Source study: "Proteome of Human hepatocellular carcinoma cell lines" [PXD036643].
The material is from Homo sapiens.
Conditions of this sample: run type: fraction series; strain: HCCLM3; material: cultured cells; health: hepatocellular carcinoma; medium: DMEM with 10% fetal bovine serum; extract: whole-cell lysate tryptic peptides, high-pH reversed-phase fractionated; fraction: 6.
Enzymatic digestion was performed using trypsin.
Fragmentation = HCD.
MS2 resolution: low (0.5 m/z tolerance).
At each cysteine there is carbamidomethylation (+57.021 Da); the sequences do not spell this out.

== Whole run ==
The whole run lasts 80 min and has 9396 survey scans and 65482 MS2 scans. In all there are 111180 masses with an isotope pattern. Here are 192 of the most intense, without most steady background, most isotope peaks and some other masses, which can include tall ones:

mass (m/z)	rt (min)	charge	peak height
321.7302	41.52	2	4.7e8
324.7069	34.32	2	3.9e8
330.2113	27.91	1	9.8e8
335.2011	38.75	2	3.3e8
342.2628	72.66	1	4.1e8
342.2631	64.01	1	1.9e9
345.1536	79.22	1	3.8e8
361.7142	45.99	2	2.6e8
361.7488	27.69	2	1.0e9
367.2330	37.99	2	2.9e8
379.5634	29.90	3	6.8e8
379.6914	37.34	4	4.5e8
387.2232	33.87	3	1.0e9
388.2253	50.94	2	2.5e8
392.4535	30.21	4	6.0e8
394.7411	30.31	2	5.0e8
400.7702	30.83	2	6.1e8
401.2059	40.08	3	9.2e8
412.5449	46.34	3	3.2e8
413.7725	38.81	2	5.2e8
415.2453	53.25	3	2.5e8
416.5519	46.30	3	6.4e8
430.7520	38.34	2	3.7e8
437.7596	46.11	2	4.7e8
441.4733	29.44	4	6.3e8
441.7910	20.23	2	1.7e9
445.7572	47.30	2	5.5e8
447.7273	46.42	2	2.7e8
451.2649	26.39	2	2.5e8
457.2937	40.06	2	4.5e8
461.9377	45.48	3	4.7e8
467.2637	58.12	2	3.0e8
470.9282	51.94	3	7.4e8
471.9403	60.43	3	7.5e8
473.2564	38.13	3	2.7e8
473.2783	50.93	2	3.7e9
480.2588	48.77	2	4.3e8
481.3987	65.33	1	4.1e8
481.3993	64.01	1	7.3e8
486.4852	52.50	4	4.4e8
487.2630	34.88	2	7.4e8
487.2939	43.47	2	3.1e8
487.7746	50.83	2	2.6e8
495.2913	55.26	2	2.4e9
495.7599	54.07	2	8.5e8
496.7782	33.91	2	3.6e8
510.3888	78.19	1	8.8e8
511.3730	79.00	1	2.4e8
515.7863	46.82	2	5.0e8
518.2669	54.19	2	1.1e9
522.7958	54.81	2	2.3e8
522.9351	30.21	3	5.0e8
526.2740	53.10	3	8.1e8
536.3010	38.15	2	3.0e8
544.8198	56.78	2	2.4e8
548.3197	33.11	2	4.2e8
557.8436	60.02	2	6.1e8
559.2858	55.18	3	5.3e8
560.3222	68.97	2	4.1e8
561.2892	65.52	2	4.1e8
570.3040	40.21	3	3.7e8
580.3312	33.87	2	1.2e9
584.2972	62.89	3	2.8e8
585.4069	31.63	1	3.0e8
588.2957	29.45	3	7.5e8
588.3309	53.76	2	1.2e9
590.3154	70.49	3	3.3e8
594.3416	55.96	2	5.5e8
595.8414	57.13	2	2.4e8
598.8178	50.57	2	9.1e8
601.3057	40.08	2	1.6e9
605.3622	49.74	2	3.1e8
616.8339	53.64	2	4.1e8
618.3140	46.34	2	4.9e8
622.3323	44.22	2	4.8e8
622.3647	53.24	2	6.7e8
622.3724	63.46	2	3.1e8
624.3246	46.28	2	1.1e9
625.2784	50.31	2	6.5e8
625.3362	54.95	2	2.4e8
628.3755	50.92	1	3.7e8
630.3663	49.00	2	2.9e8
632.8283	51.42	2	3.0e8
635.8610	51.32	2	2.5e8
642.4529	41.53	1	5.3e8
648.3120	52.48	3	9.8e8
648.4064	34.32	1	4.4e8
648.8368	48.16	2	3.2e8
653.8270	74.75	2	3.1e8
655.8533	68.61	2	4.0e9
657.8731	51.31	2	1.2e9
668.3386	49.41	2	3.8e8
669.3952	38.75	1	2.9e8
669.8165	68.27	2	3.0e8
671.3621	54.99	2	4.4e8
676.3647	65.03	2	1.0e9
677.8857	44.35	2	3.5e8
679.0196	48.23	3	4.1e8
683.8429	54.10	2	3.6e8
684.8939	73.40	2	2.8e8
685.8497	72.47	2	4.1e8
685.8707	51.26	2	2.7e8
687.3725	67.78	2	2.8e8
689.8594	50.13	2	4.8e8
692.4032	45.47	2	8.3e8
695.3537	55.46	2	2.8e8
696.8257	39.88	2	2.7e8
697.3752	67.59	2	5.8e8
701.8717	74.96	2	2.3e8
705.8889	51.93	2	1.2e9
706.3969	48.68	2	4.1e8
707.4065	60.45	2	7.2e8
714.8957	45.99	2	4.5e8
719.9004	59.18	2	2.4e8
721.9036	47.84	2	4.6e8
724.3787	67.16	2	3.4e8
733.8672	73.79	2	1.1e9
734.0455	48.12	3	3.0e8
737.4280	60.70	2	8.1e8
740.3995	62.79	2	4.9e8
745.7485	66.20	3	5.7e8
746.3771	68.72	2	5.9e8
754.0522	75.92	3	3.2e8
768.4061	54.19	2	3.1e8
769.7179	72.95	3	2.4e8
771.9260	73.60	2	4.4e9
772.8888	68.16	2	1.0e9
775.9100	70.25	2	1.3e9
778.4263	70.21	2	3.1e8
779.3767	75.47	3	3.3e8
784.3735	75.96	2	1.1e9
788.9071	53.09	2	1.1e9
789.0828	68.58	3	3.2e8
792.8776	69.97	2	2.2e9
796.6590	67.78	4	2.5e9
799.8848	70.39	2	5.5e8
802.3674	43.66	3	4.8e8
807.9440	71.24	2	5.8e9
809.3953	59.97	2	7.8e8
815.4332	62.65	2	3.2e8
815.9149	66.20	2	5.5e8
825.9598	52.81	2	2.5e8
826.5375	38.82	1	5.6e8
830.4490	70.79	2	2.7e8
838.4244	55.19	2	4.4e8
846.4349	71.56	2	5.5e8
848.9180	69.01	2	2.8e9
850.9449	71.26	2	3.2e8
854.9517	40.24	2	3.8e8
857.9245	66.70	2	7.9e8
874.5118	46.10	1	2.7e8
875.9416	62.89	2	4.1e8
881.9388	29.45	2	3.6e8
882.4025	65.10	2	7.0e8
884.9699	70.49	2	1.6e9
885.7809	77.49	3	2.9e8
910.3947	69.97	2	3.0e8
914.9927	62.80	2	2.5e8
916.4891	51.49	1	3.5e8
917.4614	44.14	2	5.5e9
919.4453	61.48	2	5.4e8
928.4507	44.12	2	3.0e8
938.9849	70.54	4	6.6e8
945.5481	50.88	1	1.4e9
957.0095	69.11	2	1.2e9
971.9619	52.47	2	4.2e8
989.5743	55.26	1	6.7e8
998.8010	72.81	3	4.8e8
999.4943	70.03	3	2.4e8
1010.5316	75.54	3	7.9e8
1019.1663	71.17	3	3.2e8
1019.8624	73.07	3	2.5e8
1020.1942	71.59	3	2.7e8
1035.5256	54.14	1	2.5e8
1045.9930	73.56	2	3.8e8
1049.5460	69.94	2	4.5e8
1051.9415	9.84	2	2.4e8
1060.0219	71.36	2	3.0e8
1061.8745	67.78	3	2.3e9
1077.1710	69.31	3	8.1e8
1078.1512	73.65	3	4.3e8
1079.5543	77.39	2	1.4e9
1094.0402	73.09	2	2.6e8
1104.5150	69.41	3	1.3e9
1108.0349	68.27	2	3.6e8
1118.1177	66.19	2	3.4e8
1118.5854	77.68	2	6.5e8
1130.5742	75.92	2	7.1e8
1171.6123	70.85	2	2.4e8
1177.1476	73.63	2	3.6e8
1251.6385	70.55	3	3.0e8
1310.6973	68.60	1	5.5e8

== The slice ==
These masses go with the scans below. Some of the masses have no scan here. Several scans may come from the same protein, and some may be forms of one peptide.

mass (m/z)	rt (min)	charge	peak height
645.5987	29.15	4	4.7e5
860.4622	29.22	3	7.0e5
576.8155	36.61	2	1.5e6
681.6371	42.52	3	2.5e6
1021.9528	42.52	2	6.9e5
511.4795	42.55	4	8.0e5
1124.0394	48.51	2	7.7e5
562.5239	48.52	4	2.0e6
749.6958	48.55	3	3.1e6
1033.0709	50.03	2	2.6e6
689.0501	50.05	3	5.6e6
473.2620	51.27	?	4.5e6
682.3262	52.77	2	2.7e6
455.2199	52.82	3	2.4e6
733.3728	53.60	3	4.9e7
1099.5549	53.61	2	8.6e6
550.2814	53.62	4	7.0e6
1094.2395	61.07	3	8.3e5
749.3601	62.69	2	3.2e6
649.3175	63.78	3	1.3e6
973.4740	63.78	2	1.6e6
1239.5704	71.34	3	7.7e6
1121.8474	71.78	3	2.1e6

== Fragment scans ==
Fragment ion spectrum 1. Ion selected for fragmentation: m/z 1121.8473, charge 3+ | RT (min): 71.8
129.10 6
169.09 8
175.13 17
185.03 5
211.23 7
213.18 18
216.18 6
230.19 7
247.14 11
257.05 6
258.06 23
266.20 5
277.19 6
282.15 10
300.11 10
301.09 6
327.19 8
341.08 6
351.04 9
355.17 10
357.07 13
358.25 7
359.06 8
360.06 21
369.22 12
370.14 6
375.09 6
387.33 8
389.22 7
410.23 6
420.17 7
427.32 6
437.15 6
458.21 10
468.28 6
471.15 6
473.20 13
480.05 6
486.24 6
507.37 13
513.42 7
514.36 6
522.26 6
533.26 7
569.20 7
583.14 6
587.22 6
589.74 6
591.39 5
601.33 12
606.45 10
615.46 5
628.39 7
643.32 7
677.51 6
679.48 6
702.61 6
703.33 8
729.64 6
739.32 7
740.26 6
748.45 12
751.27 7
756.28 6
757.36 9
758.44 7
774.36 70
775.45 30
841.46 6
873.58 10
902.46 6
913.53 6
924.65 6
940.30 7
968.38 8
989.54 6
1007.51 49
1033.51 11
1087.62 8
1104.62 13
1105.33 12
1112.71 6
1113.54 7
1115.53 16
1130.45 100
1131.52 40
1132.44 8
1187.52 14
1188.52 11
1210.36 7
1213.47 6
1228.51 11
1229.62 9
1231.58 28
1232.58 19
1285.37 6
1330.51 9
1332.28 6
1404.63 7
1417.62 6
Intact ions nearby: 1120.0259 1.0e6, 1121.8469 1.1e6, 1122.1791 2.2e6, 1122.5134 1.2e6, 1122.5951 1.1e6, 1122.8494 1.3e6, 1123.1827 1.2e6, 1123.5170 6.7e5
Proposed sequence: SN[Deamidated]GQGSALDHFLGFSQPDSSVTPCVPAVSMNR (55%)
Source protein: GTPase Era, mitochondrial (ERAL1, O75616), if the peptide is right
Ions assigned: 175.13 (y1); 420.17 (y3); 507.37 (y4); 606.45 (y5); 774.36 (y7); 1033.51 (y9); 1130.45 (y10); 1231.58 (y11); 1330.51 (y12); 1417.62 (y13); 968.38 (b10); 1115.53 (b11); 1228.51 (b12); 643.32 (b13(2+)); 757.36 (y7-17); 1113.54 (y10-17); 185.03 (b2-18); 1404.63 (a14); 775.45 (y7 iso1); 1131.52 (y10 iso1); 1229.62 (b12 iso1); 1232.58 (y11 iso1)

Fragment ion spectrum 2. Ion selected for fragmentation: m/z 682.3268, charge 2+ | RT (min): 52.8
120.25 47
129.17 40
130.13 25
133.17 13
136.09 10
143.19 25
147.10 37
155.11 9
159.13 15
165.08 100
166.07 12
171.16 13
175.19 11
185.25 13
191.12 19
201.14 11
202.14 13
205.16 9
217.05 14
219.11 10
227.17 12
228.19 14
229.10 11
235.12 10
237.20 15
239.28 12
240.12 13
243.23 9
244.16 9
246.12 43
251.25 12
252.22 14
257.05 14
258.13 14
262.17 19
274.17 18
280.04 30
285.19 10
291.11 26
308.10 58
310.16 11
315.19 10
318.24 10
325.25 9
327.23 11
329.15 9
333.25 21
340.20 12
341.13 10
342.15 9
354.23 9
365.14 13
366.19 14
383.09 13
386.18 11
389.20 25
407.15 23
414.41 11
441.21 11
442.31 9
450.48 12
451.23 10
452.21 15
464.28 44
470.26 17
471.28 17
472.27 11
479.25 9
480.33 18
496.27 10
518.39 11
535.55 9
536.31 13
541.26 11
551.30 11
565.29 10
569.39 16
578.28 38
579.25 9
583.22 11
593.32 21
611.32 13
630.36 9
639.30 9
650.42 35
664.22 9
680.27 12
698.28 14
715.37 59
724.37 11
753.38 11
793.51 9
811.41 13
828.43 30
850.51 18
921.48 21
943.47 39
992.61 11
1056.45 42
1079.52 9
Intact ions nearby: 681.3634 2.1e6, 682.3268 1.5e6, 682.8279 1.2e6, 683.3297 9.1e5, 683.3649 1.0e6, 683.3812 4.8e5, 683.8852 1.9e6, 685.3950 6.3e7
Proposed sequence: FCLDIHNMSVK (99%)
Source protein: 26S proteasome non-ATPase regulatory subunit 3 (PSMD3, O43242)
Ions assigned: 147.10 (y1); 246.12 (y2); 333.25 (y3); 464.28 (y4); 578.28 (y5); 715.37 (y6); 828.43 (y7); 943.47 (y8); 1056.45 (y9); 308.10 (b2); 536.31 (b4); 129.17 (y1-18); 228.19 (y2-18); 315.19 (y3-18); 698.28 (y6-17); 811.41 (y7-17); 280.04 (a2); 579.25 (y5 iso1)

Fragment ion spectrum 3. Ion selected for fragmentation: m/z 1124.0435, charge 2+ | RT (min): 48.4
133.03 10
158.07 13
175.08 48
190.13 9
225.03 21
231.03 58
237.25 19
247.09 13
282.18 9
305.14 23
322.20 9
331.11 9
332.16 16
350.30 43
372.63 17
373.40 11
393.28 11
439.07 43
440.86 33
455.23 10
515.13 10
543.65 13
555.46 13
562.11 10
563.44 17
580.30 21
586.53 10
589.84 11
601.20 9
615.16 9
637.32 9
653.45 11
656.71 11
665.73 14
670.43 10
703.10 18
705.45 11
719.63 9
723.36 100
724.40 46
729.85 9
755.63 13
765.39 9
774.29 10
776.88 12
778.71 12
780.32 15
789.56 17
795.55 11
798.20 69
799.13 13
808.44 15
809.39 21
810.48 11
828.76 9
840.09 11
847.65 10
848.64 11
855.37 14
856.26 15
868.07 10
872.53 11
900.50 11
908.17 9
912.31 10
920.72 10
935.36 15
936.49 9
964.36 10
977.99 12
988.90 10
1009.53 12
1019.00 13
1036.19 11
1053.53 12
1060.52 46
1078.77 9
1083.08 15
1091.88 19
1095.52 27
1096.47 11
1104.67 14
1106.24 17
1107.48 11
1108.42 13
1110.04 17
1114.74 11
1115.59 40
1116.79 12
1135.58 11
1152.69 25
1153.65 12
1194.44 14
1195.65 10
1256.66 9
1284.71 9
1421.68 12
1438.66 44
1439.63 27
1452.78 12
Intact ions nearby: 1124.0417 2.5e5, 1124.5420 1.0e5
Proposed sequence: LVHSTDRPFVCPDCGLAFR (99%)
Source protein: Zinc finger protein 579 (ZNF579, Q8NAF0)
Ions assigned: 175.08 (y1); 393.28 (y3); 563.44 (y5); 723.36 (y6); 935.36 (y8); 1095.52 (y9); 1194.44 (y10); 1438.66 (y12); 798.20 (y13(2+)); 855.37 (y14(2+)); 350.30 (b3); 653.45 (b6); 809.39 (b7); 1053.53 (b9); 1152.69 (b10); 158.07 (y1-17); 305.14 (y2-17); 1421.68 (y12-17); 332.16 (b3-18); 1135.58 (b10-17); 322.20 (y2 or a3); 705.45 (y6-18 or b12(2+)); 724.40 (y6 iso1); 810.48 (b7 iso1); 936.49 (y8 iso1); 1096.47 (y9 iso1); 1153.65 (b10 iso1); 1439.63 (y12 iso1)

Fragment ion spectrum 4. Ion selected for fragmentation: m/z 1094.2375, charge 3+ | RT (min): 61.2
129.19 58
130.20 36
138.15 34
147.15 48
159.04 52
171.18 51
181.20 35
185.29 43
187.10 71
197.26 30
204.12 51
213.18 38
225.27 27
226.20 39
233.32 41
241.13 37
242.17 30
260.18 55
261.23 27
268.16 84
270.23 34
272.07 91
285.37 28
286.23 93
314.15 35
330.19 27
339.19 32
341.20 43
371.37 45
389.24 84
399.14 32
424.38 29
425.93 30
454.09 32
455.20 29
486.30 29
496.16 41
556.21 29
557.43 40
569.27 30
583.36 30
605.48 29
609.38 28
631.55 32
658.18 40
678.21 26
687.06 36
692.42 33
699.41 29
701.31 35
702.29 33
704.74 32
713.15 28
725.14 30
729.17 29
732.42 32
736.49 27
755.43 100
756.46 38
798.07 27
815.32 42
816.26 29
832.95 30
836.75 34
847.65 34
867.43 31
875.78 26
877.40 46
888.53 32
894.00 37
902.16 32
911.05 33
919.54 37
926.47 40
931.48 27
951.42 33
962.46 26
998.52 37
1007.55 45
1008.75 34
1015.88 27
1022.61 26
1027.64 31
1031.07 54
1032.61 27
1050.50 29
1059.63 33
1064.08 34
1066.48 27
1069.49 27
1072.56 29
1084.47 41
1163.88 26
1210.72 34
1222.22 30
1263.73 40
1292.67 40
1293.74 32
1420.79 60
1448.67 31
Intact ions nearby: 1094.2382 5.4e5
Proposed sequence: SVVLMSHLGRPDGVPM[Oxidation]PDKYSLEPVAVELK as its M+1 isotope (40%)
Source protein: Phosphoglycerate kinase 1 (PGK1, P00558), if the peptide is right
Ions assigned: 147.15 (y1); 260.18 (y2); 389.24 (y3); 330.19 (y6(2+)); 755.43 (y7); 1084.47 (y10); 1263.73 (y23(2+)); 187.10 (b2); 286.23 (b3); 867.43 (b8); 1292.67 (b12); 1448.67 (b14); 725.14 (b14(2+)); 931.48 (b26(3+)); 268.16 (b3-18); 159.04 (a2); 756.46 (y7 iso1); 1293.74 (b12 iso1)

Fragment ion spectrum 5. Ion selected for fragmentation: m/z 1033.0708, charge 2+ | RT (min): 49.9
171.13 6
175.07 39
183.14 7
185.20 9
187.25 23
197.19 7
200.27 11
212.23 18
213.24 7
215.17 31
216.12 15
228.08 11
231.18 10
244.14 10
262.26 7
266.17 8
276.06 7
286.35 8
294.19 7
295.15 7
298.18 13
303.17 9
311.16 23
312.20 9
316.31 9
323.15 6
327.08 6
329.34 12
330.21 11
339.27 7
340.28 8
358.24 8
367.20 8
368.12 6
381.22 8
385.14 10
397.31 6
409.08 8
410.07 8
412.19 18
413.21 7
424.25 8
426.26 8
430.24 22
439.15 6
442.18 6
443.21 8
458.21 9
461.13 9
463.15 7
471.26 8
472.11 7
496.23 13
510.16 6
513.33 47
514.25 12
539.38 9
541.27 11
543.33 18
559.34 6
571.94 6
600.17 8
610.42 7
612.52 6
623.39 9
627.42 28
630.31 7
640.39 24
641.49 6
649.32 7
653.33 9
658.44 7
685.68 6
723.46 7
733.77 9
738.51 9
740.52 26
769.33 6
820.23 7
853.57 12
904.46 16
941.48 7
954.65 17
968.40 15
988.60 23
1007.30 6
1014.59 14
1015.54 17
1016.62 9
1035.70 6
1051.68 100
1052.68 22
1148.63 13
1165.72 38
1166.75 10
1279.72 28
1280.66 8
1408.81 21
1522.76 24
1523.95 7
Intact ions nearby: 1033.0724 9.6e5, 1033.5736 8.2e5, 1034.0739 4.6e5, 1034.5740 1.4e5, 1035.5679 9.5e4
Proposed sequence: TLTNINENNPTLLNPIKR (99%)
Source protein: NADH-ubiquinone oxidoreductase chain 5 (MT-ND5, P03915)
Ions assigned: 175.07 (y1); 303.17 (y2); 513.33 (y4); 627.42 (y5); 740.52 (y6); 853.57 (y7); 954.65 (y8); 1051.68 (y9); 1165.72 (y10); 1279.72 (y11); 1408.81 (y12); 1522.76 (y13); 215.17 (b2); 316.31 (b3); 430.24 (b4); 543.33 (b5); 1014.59 (b9); 610.42 (y5-17); 723.46 (y6-17); 197.19 (b2-18); 298.18 (b3-18); 412.19 (b4-18); 640.39 (b6-17); 769.33 (b7-17); 187.25 (a2); 514.25 (y4 iso1); 641.49 (b6-17 iso1); 1052.68 (y9 iso1); 1166.75 (y10 iso1); 1280.66 (y11 iso1); 1523.95 (y13 iso1)

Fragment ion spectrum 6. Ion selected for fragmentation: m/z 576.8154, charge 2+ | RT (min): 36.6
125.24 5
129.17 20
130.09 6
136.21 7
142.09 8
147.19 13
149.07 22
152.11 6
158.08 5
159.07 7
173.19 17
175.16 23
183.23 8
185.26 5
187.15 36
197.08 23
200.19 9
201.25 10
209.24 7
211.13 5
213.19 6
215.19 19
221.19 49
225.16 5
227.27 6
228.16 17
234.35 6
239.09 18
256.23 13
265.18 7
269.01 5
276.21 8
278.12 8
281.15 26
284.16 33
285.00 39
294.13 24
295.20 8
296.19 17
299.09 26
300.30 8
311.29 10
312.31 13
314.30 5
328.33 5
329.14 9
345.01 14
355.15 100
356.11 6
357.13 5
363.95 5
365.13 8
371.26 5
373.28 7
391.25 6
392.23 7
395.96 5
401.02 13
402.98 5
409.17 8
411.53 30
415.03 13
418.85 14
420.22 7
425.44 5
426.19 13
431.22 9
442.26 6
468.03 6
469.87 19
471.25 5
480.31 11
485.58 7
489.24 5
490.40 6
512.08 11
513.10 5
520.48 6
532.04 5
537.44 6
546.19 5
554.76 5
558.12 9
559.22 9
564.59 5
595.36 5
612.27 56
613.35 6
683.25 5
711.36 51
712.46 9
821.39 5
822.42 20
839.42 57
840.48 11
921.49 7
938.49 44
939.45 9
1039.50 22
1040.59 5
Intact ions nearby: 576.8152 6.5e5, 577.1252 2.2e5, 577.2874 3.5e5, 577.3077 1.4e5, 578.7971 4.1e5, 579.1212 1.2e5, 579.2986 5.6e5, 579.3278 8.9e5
Proposed sequence: ITVQVWNHR (99%)
Source protein: Calpain-5 (CAPN5, O15484)
Ions assigned: 175.16 (y1); 312.31 (y2); 426.19 (y3); 612.27 (y4); 711.36 (y5); 839.42 (y6); 420.22 (y6(2+)); 938.49 (y7); 469.87 (y7(2+)); 1039.50 (y8); 215.19 (b2); 314.30 (b3); 442.26 (b4); 158.08 (y1-17); 294.13 (y2-18); 409.17 (y3-17); 595.36 (y4-17); 821.39 (y6-18); 822.42 (y6-17); 921.49 (y7-17); 197.08 (b2-18); 296.19 (b3-18); 187.15 (a2); 159.07 (W immonium); 613.35 (y4 iso1); 712.46 (y5 iso1); 840.48 (y6 iso1); 939.45 (y7 iso1); 1040.59 (y8 iso1)

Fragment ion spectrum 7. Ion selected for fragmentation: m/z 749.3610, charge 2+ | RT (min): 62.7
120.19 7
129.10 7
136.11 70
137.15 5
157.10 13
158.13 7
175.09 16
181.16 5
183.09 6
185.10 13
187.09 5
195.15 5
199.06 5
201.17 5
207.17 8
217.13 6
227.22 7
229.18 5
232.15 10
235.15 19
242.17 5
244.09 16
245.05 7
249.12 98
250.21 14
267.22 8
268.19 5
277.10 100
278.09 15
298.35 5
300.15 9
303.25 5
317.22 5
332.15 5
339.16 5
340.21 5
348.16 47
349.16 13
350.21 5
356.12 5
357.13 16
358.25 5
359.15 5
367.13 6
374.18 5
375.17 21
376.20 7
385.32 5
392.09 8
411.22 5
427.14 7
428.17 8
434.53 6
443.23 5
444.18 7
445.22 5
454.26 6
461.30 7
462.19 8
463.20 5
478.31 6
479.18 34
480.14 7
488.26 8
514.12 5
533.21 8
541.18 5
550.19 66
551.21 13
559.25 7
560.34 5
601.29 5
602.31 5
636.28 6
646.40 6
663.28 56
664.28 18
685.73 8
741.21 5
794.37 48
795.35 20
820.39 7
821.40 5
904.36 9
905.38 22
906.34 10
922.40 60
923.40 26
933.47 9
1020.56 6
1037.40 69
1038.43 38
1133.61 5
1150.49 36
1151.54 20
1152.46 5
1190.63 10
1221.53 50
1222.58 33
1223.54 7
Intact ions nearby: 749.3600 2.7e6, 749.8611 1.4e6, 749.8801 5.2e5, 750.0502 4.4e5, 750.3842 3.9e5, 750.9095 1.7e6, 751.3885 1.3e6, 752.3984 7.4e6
Proposed sequence: LYALDQMIASCGR (99%)
Source protein: RB1-inducible coiled-coil protein 1 (RB1CC1, Q8TDY2)
Ions assigned: 175.09 (y1); 232.15 (y2); 392.09 (y3); 479.18 (y4); 550.19 (y5); 663.28 (y6); 332.15 (y6(2+)); 794.37 (y7); 922.40 (y8); 1037.40 (y9); 1150.49 (y10); 1221.53 (y11); 277.10 (b2); 348.16 (b3); 461.30 (b4); 157.10 (y1-18); 374.18 (y3-18); 375.17 (y3-17); 533.21 (y5-17); 904.36 (y8-18); 905.38 (y8-17); 443.23 (b4-18); 249.12 (a2); 462.19 (y4-17 or y8(2+)); 136.11 (Y immonium); 376.20 (y3-17 iso1); 480.14 (y4 iso1); 551.21 (y5 iso1); 664.28 (y6 iso1); 795.35 (y7 iso1); 906.34 (y8-17 iso1); 923.40 (y8 iso1); 1038.43 (y9 iso1); 1151.54 (y10 iso1); 1222.58 (y11 iso1)

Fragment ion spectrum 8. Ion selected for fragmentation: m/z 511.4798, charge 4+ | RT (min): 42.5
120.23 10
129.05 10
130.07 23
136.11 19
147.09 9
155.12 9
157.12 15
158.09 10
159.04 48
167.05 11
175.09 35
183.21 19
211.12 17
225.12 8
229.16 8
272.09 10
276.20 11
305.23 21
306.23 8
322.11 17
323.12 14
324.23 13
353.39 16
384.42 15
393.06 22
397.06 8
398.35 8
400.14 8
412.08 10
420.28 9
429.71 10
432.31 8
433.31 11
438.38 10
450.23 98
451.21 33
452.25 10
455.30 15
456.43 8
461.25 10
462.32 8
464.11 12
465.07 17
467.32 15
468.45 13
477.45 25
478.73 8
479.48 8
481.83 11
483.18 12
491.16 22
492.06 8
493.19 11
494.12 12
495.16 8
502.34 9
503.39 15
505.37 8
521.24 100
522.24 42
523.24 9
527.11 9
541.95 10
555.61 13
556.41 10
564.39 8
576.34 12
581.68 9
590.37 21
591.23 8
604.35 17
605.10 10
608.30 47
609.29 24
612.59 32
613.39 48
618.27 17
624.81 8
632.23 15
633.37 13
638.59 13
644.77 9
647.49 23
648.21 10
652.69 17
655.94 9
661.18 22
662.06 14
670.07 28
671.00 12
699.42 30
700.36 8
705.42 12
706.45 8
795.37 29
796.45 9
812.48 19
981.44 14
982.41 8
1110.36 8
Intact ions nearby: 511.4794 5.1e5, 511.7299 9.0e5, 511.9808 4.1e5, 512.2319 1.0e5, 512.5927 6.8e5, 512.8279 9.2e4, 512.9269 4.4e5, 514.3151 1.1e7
Proposed sequence: GNWHHYWENNPSAGAFR (99%)
Source protein: CMP-N-acetylneuraminate-beta-galactosamide-alpha-2,3-sialyltransferase 1 (ST3GAL1, Q11201)
Ions assigned: 175.09 (y1); 322.11 (y2); 450.23 (y4); 521.24 (y5); 608.30 (y6); 705.42 (y7); 467.32 (y9(2+)); 632.23 (b5); 795.37 (b6); 398.35 (b6(2+)); 981.44 (b7); 491.16 (b7(2+)); 1110.36 (b8); 555.61 (b8(2+)); 612.59 (b9(2+)); 479.48 (b11(3+)); 157.12 (y1-18); 624.81 (y11(2+) or y15(3+)); 136.11 (Y immonium); 159.04 (W immonium); 451.21 (y4 iso1); 522.24 (y5 iso1); 609.29 (y6 iso1); 796.45 (b6 iso1); 982.41 (b7 iso1)

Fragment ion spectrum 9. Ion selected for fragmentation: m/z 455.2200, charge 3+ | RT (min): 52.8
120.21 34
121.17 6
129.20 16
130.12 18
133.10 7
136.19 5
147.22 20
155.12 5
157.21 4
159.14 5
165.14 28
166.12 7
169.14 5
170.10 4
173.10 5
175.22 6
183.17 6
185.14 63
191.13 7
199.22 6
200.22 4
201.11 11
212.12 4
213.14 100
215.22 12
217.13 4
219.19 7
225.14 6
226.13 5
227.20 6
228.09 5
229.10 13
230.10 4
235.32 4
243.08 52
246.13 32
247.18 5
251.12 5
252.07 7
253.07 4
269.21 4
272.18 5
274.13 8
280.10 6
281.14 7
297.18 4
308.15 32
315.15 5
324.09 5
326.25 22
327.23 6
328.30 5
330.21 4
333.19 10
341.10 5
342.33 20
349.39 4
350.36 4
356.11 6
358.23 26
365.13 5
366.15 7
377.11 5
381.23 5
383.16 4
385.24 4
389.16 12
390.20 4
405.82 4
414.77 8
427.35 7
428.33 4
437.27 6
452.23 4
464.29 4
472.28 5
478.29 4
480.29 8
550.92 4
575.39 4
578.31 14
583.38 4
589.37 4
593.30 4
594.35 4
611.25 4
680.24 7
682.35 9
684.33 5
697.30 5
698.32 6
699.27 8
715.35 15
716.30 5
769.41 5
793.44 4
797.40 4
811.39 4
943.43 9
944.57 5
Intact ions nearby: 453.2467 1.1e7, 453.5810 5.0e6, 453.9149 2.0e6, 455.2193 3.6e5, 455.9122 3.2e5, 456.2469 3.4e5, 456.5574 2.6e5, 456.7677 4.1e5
The same neutral mass as scan 2, at another charge and at about the same time. Shared peaks include scan 2's b2, y1, y2, y3, y4, y5, y6 and y8.
Proposed sequence: FCLDIHNMSVK (99%)
Source protein: 26S proteasome non-ATPase regulatory subunit 3 (PSMD3, O43242)
Ions assigned: 147.22 (y1); 246.13 (y2); 333.19 (y3); 464.29 (y4); 578.31 (y5); 715.35 (y6); 358.23 (y6(2+)); 414.77 (y7(2+)); 943.43 (y8); 308.15 (b2); 130.12 (y1-17); 229.10 (y2-17); 280.10 (a2); 120.21 (F immonium); 716.30 (y6 iso1); 944.57 (y8 iso1)

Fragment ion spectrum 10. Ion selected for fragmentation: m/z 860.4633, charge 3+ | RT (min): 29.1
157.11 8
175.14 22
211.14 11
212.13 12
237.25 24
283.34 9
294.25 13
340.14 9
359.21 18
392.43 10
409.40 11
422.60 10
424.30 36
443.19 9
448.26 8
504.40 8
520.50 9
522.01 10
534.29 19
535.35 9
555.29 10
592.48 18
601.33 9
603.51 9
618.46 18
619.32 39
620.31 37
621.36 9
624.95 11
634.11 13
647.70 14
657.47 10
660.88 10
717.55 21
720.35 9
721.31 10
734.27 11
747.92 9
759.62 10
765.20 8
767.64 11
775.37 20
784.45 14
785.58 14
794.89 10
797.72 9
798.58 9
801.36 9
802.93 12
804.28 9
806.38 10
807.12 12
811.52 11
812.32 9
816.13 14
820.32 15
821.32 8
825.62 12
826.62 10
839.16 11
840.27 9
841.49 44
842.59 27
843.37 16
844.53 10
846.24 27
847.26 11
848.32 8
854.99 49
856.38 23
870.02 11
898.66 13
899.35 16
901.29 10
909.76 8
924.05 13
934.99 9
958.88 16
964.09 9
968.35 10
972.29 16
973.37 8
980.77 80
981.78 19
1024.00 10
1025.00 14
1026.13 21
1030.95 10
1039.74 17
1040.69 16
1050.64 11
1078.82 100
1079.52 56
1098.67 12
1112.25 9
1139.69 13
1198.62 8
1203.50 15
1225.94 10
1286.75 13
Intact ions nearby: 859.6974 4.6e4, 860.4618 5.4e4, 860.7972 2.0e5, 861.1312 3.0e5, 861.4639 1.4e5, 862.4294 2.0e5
Proposed sequence: LGPRPVPPPRPESTGTVGPGQAQQR (90%)
Source protein: Caskin-2 (CASKIN2, Q8WXE0)
Ions assigned: 175.14 (y1); 784.45 (y7); 841.49 (y8); 1098.67 (y11); 1286.75 (y13); 980.77 (y19(2+)); 1078.82 (y21(2+)); 424.30 (b4); 717.55 (b7); 359.21 (b7(2+)); 647.70 (b12(2+)); 870.02 (b17(2+)); 898.66 (b18(2+)); 1039.74 (b21(2+)); 157.11 (y1-18); 1050.64 (b10-17); 842.59 (y8 iso1)

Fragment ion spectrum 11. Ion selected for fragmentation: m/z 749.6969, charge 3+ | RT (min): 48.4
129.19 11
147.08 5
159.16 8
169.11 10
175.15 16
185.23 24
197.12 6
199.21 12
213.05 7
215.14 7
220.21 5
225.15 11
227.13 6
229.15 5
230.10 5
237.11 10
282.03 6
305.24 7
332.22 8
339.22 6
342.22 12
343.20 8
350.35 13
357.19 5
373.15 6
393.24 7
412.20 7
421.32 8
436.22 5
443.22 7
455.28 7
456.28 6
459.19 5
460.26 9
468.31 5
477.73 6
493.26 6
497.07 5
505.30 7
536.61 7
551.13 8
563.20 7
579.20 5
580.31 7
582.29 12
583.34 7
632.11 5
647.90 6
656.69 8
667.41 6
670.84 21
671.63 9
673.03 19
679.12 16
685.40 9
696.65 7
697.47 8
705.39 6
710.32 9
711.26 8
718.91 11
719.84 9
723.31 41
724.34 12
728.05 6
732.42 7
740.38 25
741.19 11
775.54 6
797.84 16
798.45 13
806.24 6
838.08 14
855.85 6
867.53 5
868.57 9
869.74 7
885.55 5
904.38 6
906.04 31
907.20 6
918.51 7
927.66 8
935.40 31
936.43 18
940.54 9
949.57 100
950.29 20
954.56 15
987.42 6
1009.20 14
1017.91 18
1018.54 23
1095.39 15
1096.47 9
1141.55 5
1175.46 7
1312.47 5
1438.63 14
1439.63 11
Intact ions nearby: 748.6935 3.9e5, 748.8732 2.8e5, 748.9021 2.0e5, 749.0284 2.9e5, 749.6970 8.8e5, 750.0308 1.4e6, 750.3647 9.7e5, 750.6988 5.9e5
Same neutral mass as scan 3, at another charge and at about the same time. Shared peaks include that scan's y1, y3, y5, y6, y8, y9, y12 and y13(2+).
Proposed sequence: LVHSTDRPFVCPDCGLAFR (99%)
Source protein: Zinc finger protein 579 (ZNF579, Q8NAF0)
Ions assigned: 175.15 (y1); 393.24 (y3); 197.12 (y3(2+)); 563.20 (y5); 723.31 (y6); 935.40 (y8); 468.31 (y8(2+)); 1095.39 (y9); 1438.63 (y12); 797.84 (y13(2+)); 906.04 (y15(2+)); 949.57 (y16(2+)); 1017.91 (y17(2+)); 679.12 (y17(3+)); 213.05 (b2); 350.35 (b3); 1312.47 (b11); 656.69 (b11(2+)); 940.54 (y16-18(2+)); 332.22 (b3-18); 954.56 (b17-18(2+)); 185.23 (a2); 724.34 (y6 iso1); 936.43 (y8 iso1); 1096.47 (y9 iso1); 1439.63 (y12 iso1)

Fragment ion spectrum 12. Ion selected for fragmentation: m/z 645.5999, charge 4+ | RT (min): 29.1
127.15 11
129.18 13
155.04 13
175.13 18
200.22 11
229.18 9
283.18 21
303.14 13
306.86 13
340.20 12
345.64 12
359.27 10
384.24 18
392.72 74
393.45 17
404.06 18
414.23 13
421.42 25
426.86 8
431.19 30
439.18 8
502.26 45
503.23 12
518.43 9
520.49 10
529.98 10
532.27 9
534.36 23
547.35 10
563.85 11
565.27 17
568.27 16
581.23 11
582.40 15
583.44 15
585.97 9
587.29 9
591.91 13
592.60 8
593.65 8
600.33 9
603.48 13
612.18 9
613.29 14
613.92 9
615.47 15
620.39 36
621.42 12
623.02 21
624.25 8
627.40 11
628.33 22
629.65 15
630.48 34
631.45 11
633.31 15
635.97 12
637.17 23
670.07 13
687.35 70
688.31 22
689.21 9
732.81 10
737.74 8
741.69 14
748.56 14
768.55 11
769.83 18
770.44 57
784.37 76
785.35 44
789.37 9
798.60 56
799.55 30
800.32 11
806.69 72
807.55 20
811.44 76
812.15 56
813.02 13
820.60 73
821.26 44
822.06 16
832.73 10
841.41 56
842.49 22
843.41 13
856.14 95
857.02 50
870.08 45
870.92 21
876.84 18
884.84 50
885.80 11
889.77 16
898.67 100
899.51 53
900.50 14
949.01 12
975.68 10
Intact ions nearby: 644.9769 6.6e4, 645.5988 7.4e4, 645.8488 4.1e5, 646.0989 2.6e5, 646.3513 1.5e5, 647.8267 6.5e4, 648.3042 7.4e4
The same neutral mass as scan 10, in a different charge state and at about the same time. The peaks in common include scan 10's b7(2+), b17(2+), b18(2+), y1, y7 and y8.
Proposed sequence: LGPRPVPPPRPESTGTVGPGQAQQR (99%)
Source protein: Caskin-2 (CASKIN2, Q8WXE0)
Ions assigned: 175.13 (y1); 303.14 (y2); 431.19 (y3); 502.26 (y4); 630.48 (y5); 687.35 (y6); 784.37 (y7); 392.72 (y7(2+)); 841.41 (y8); 600.33 (y12(2+)); 620.39 (b6); 359.27 (b7(2+)); 534.36 (b10(2+)); 741.69 (b14(2+)); 769.83 (b15(2+)); 820.60 (b16(2+)); 870.08 (b17(2+)); 898.67 (b18(2+)); 975.68 (b20(2+)); 414.23 (y3-17); 613.29 (y5-17); 811.44 (b16-18(2+)); 503.23 (y4 iso1); 621.42 (b6 iso1); 631.45 (y5 iso1); 688.31 (y6 iso1); 785.35 (y7 iso1); 842.49 (y8 iso1)

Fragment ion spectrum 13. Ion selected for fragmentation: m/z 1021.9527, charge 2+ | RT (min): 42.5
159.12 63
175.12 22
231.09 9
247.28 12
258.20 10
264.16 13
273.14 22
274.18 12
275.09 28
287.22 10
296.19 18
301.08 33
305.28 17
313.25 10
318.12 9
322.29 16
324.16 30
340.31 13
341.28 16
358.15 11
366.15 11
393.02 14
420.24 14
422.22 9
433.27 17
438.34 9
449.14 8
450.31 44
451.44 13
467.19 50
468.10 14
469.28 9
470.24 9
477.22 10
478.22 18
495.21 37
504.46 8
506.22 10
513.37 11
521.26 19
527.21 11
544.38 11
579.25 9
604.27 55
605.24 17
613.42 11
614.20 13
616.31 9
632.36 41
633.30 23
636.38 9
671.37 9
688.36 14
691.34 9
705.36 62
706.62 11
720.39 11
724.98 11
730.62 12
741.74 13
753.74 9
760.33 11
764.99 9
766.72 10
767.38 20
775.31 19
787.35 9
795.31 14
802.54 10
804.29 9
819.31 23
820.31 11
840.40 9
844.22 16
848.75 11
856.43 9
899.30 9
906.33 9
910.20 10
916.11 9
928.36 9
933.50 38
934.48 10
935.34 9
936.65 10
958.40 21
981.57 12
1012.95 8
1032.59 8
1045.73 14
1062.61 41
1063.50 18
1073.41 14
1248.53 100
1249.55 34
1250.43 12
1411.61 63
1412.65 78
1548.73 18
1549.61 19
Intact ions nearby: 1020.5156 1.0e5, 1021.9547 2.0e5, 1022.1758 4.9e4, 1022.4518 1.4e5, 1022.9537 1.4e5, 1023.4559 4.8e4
Same neutral mass as scan 8, at another charge and at about the same time. Recurring here: scan 8's b5, b6, y1, y2, y4, y5 and y7.
Proposed sequence: GNWHHYWENNPSAGAFR (99%)
Source protein: CMP-N-acetylneuraminate-beta-galactosamide-alpha-2,3-sialyltransferase 1 (ST3GAL1, Q11201)
Ions assigned: 175.12 (y1); 322.29 (y2); 450.31 (y4); 521.26 (y5); 705.36 (y7); 819.31 (y8); 933.50 (y9); 1062.61 (y10); 1248.53 (y11); 1411.61 (y12); 1548.73 (y13); 936.65 (y15(2+)); 358.15 (b3); 495.21 (b4); 632.36 (b5); 795.31 (b6); 688.36 (y7-17); 477.22 (b4-18); 478.22 (b4-17); 614.20 (b5-18); 604.27 (a5); 767.38 (a6); 467.19 (y9(2+) or a4); 1012.95 (p-18(2+)); 159.12 (W immonium); 451.44 (y4 iso1); 820.31 (y8 iso1); 934.48 (y9 iso1); 1063.50 (y10 iso1); 1249.55 (y11 iso1); 1549.61 (y13 iso1)

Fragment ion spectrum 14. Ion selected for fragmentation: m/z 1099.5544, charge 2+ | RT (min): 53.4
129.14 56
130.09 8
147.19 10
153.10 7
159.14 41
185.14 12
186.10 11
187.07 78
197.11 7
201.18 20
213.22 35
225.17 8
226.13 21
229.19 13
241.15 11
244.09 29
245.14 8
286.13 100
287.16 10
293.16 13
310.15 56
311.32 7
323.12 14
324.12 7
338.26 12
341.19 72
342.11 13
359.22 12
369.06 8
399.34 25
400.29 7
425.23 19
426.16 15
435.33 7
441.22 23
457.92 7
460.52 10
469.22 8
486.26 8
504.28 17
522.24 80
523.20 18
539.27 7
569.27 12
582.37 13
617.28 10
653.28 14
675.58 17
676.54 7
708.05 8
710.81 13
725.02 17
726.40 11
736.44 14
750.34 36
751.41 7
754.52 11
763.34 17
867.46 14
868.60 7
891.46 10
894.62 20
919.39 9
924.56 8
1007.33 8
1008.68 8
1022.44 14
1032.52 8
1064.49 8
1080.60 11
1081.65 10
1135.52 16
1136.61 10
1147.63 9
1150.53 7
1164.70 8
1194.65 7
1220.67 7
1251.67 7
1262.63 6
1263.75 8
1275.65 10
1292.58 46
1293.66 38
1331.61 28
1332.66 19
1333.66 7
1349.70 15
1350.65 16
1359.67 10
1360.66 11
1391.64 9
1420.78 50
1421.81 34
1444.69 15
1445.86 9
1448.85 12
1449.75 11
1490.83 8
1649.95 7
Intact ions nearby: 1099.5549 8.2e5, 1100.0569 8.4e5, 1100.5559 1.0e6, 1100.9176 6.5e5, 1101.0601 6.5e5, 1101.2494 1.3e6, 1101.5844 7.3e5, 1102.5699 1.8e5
Proposed sequence: SVVLMSHLGRPDGVPMPDKY (99%)
Source protein: Phosphoglycerate kinase 1 (PGK1, P00558)
Ions assigned: 310.15 (y2); 425.23 (y3); 522.24 (y4); 653.28 (y5); 750.34 (y6); 1331.61 (y12); 1444.69 (y13); 187.07 (b2); 286.13 (b3); 399.34 (b4); 617.28 (b6); 754.52 (b7); 867.46 (b8); 924.56 (b9); 1080.60 (b10); 1292.58 (b12); 1349.70 (b13); 675.58 (b13(2+)); 1448.85 (b14); 725.02 (b14(2+)); 293.16 (y2-17); 504.28 (y4-18); 736.44 (b7-18); 1275.65 (b12-17); 159.14 (a2); 726.40 (a7); 1420.78 (a14); 400.29 (b4 iso1); 523.20 (y4 iso1); 751.41 (y6 iso1); 868.60 (b8 iso1); 1293.66 (b12 iso1); 1350.65 (b13 iso1); 1445.86 (y13 iso1); 1449.75 (b14 iso1)

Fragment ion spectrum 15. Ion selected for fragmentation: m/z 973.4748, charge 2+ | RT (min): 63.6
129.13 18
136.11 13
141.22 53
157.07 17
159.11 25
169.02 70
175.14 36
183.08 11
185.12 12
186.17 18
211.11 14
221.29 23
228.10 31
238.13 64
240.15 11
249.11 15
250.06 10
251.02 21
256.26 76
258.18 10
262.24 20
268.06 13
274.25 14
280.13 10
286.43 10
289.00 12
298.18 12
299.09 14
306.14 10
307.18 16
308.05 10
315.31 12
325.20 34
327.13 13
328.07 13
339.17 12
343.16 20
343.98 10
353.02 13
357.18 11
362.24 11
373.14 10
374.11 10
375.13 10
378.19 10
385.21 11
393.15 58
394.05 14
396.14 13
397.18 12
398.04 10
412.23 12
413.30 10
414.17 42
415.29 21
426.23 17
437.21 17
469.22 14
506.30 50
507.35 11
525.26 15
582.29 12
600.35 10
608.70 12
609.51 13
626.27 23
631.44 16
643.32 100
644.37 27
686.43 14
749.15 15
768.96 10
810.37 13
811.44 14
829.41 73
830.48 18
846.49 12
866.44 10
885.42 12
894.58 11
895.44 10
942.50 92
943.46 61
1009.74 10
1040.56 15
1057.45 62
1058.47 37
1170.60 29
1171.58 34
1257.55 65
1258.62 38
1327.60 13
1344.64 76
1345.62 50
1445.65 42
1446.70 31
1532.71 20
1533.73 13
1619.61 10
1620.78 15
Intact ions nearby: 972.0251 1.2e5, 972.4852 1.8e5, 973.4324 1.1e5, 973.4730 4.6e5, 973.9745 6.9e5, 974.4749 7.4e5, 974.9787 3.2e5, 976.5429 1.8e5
Proposed sequence: ASPASSTSSLDLWHLSMR (99%)
Source protein: Protein Shroom1 (SHROOM1, Q2M3G4)
Ions assigned: 175.14 (y1); 306.14 (y2); 393.15 (y3); 506.30 (y4); 643.32 (y5); 829.41 (y6); 942.50 (y7); 1057.45 (y8); 1170.60 (y9); 1257.55 (y10); 1344.64 (y11); 1445.65 (y12); 1532.71 (y13); 810.37 (y14(2+)); 894.58 (y16(2+)); 256.26 (b3); 327.13 (b4); 414.17 (b5); 157.07 (y1-18); 375.13 (y3-18); 626.27 (y5-17); 1327.60 (y11-17); 238.13 (b3-18); 396.14 (b5-18); 228.10 (a3); 299.09 (a4); 394.05 (y3 iso1); 507.35 (y4 iso1); 644.37 (y5 iso1); 830.48 (y6 iso1); 943.46 (y7 iso1); 1058.47 (y8 iso1); 1258.62 (y10 iso1); 1345.62 (y11 iso1); 1446.70 (y12 iso1); 1533.73 (y13 iso1)

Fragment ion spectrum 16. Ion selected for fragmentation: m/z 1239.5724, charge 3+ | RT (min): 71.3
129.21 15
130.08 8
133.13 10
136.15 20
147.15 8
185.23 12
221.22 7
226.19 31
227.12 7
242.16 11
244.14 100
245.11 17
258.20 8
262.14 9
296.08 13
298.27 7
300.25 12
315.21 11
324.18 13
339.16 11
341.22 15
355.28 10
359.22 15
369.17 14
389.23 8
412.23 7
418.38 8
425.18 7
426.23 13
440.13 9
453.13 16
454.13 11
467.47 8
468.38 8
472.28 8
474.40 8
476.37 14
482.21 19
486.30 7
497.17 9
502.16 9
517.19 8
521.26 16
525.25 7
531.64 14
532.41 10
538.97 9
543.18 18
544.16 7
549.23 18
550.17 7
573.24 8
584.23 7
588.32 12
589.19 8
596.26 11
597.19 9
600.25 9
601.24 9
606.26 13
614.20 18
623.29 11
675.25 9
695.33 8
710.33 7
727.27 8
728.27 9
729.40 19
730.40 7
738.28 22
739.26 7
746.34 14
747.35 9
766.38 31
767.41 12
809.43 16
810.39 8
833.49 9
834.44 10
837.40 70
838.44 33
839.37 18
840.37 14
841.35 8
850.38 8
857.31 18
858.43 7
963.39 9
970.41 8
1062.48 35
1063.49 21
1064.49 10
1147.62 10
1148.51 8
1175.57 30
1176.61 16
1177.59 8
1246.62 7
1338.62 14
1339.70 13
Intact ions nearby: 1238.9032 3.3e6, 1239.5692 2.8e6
Proposed sequence: VLQAHGCAPQLYCTFNN[Deamidated]GLCYEFIQGEALDPK as its M+2 isotope (70%) or VLQAHGCAPQLYCTFN[Deamidated]NGLCYEFIQGEALDPK as its M+2 isotope (15%)
Source protein: Ethanolamine kinase 1 (ETNK1, Q9HBU6)
Ions assigned, taking the likeliest candidate: 147.15 (y1); 244.14 (y2); 359.22 (y3); 472.28 (y4); 543.18 (y5); 729.40 (y7); 857.31 (y8); 970.41 (y9); 1246.62 (y11); 341.22 (b3); 412.23 (b4); 549.23 (b5); 606.26 (b6); 766.38 (b7); 837.40 (b8); 1062.48 (b10); 1175.57 (b11); 1338.62 (b12); 226.19 (y2-18); 525.25 (y5-18); 324.18 (b3-17); 185.23 (a2); 521.26 (a5); 809.43 (a8); 1147.62 (a11); 588.32 (b6-18 or b11(2+)); 136.15 (Y immonium); 544.16 (y5 iso1); 550.17 (b5 iso1); 730.40 (y7 iso1); 767.41 (b7 iso1); 838.44 (b8 iso1); 858.43 (y8 iso1); 1063.49 (b10 iso1); 1176.61 (b11 iso1); 1339.70 (b12 iso1)

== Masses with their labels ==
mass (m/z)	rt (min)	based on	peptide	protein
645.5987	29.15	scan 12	LGPRPVPPPRPESTGTVGPGQAQQR	CASKIN2
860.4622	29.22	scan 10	LGPRPVPPPRPESTGTVGPGQAQQR	CASKIN2
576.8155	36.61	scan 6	ITVQVWNHR	CAPN5
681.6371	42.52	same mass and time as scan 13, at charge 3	GNWHHYWENNPSAGAFR	ST3GAL1
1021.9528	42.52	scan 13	GNWHHYWENNPSAGAFR	ST3GAL1
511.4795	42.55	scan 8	GNWHHYWENNPSAGAFR	ST3GAL1
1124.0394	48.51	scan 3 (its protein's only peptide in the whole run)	LVHSTDRPFVCPDCGLAFR	ZNF579 (rests on one peptide)
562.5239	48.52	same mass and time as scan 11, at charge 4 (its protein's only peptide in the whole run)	LVHSTDRPFVCPDCGLAFR	ZNF579 (rests on one peptide)
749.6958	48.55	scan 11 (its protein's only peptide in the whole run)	LVHSTDRPFVCPDCGLAFR	ZNF579 (rests on one peptide)
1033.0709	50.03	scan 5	TLTNINENNPTLLNPIKR	MT-ND5
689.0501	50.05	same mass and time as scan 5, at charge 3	TLTNINENNPTLLNPIKR	MT-ND5
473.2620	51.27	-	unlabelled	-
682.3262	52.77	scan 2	FCLDIHNMSVK	PSMD3
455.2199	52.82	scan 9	FCLDIHNMSVK	PSMD3
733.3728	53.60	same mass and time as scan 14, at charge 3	SVVLMSHLGRPDGVPMPDKY	PGK1
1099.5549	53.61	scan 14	SVVLMSHLGRPDGVPMPDKY	PGK1
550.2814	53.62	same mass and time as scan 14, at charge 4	SVVLMSHLGRPDGVPMPDKY	PGK1
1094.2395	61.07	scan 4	SVVLMSHLGRPDGVPM[Oxidation]PDKYSLEPVAVELK as its M+1 isotope (only a guess)	PGK1, if the peptide is right
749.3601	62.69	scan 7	LYALDQMIASCGR	RB1CC1
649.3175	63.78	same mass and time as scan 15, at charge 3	ASPASSTSSLDLWHLSMR	SHROOM1
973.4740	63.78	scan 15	ASPASSTSSLDLWHLSMR	SHROOM1
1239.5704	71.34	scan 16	VLQAHGCAPQLYCTFNN[Deamidated]GLCYEFIQGEALDPK as its M+2 isotope (uncertain)	ETNK1
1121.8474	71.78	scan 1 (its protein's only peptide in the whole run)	SN[Deamidated]GQGSALDHFLGFSQPDSSVTPCVPAVSMNR (uncertain)	ERAL1, if the peptide is right (rests on one peptide)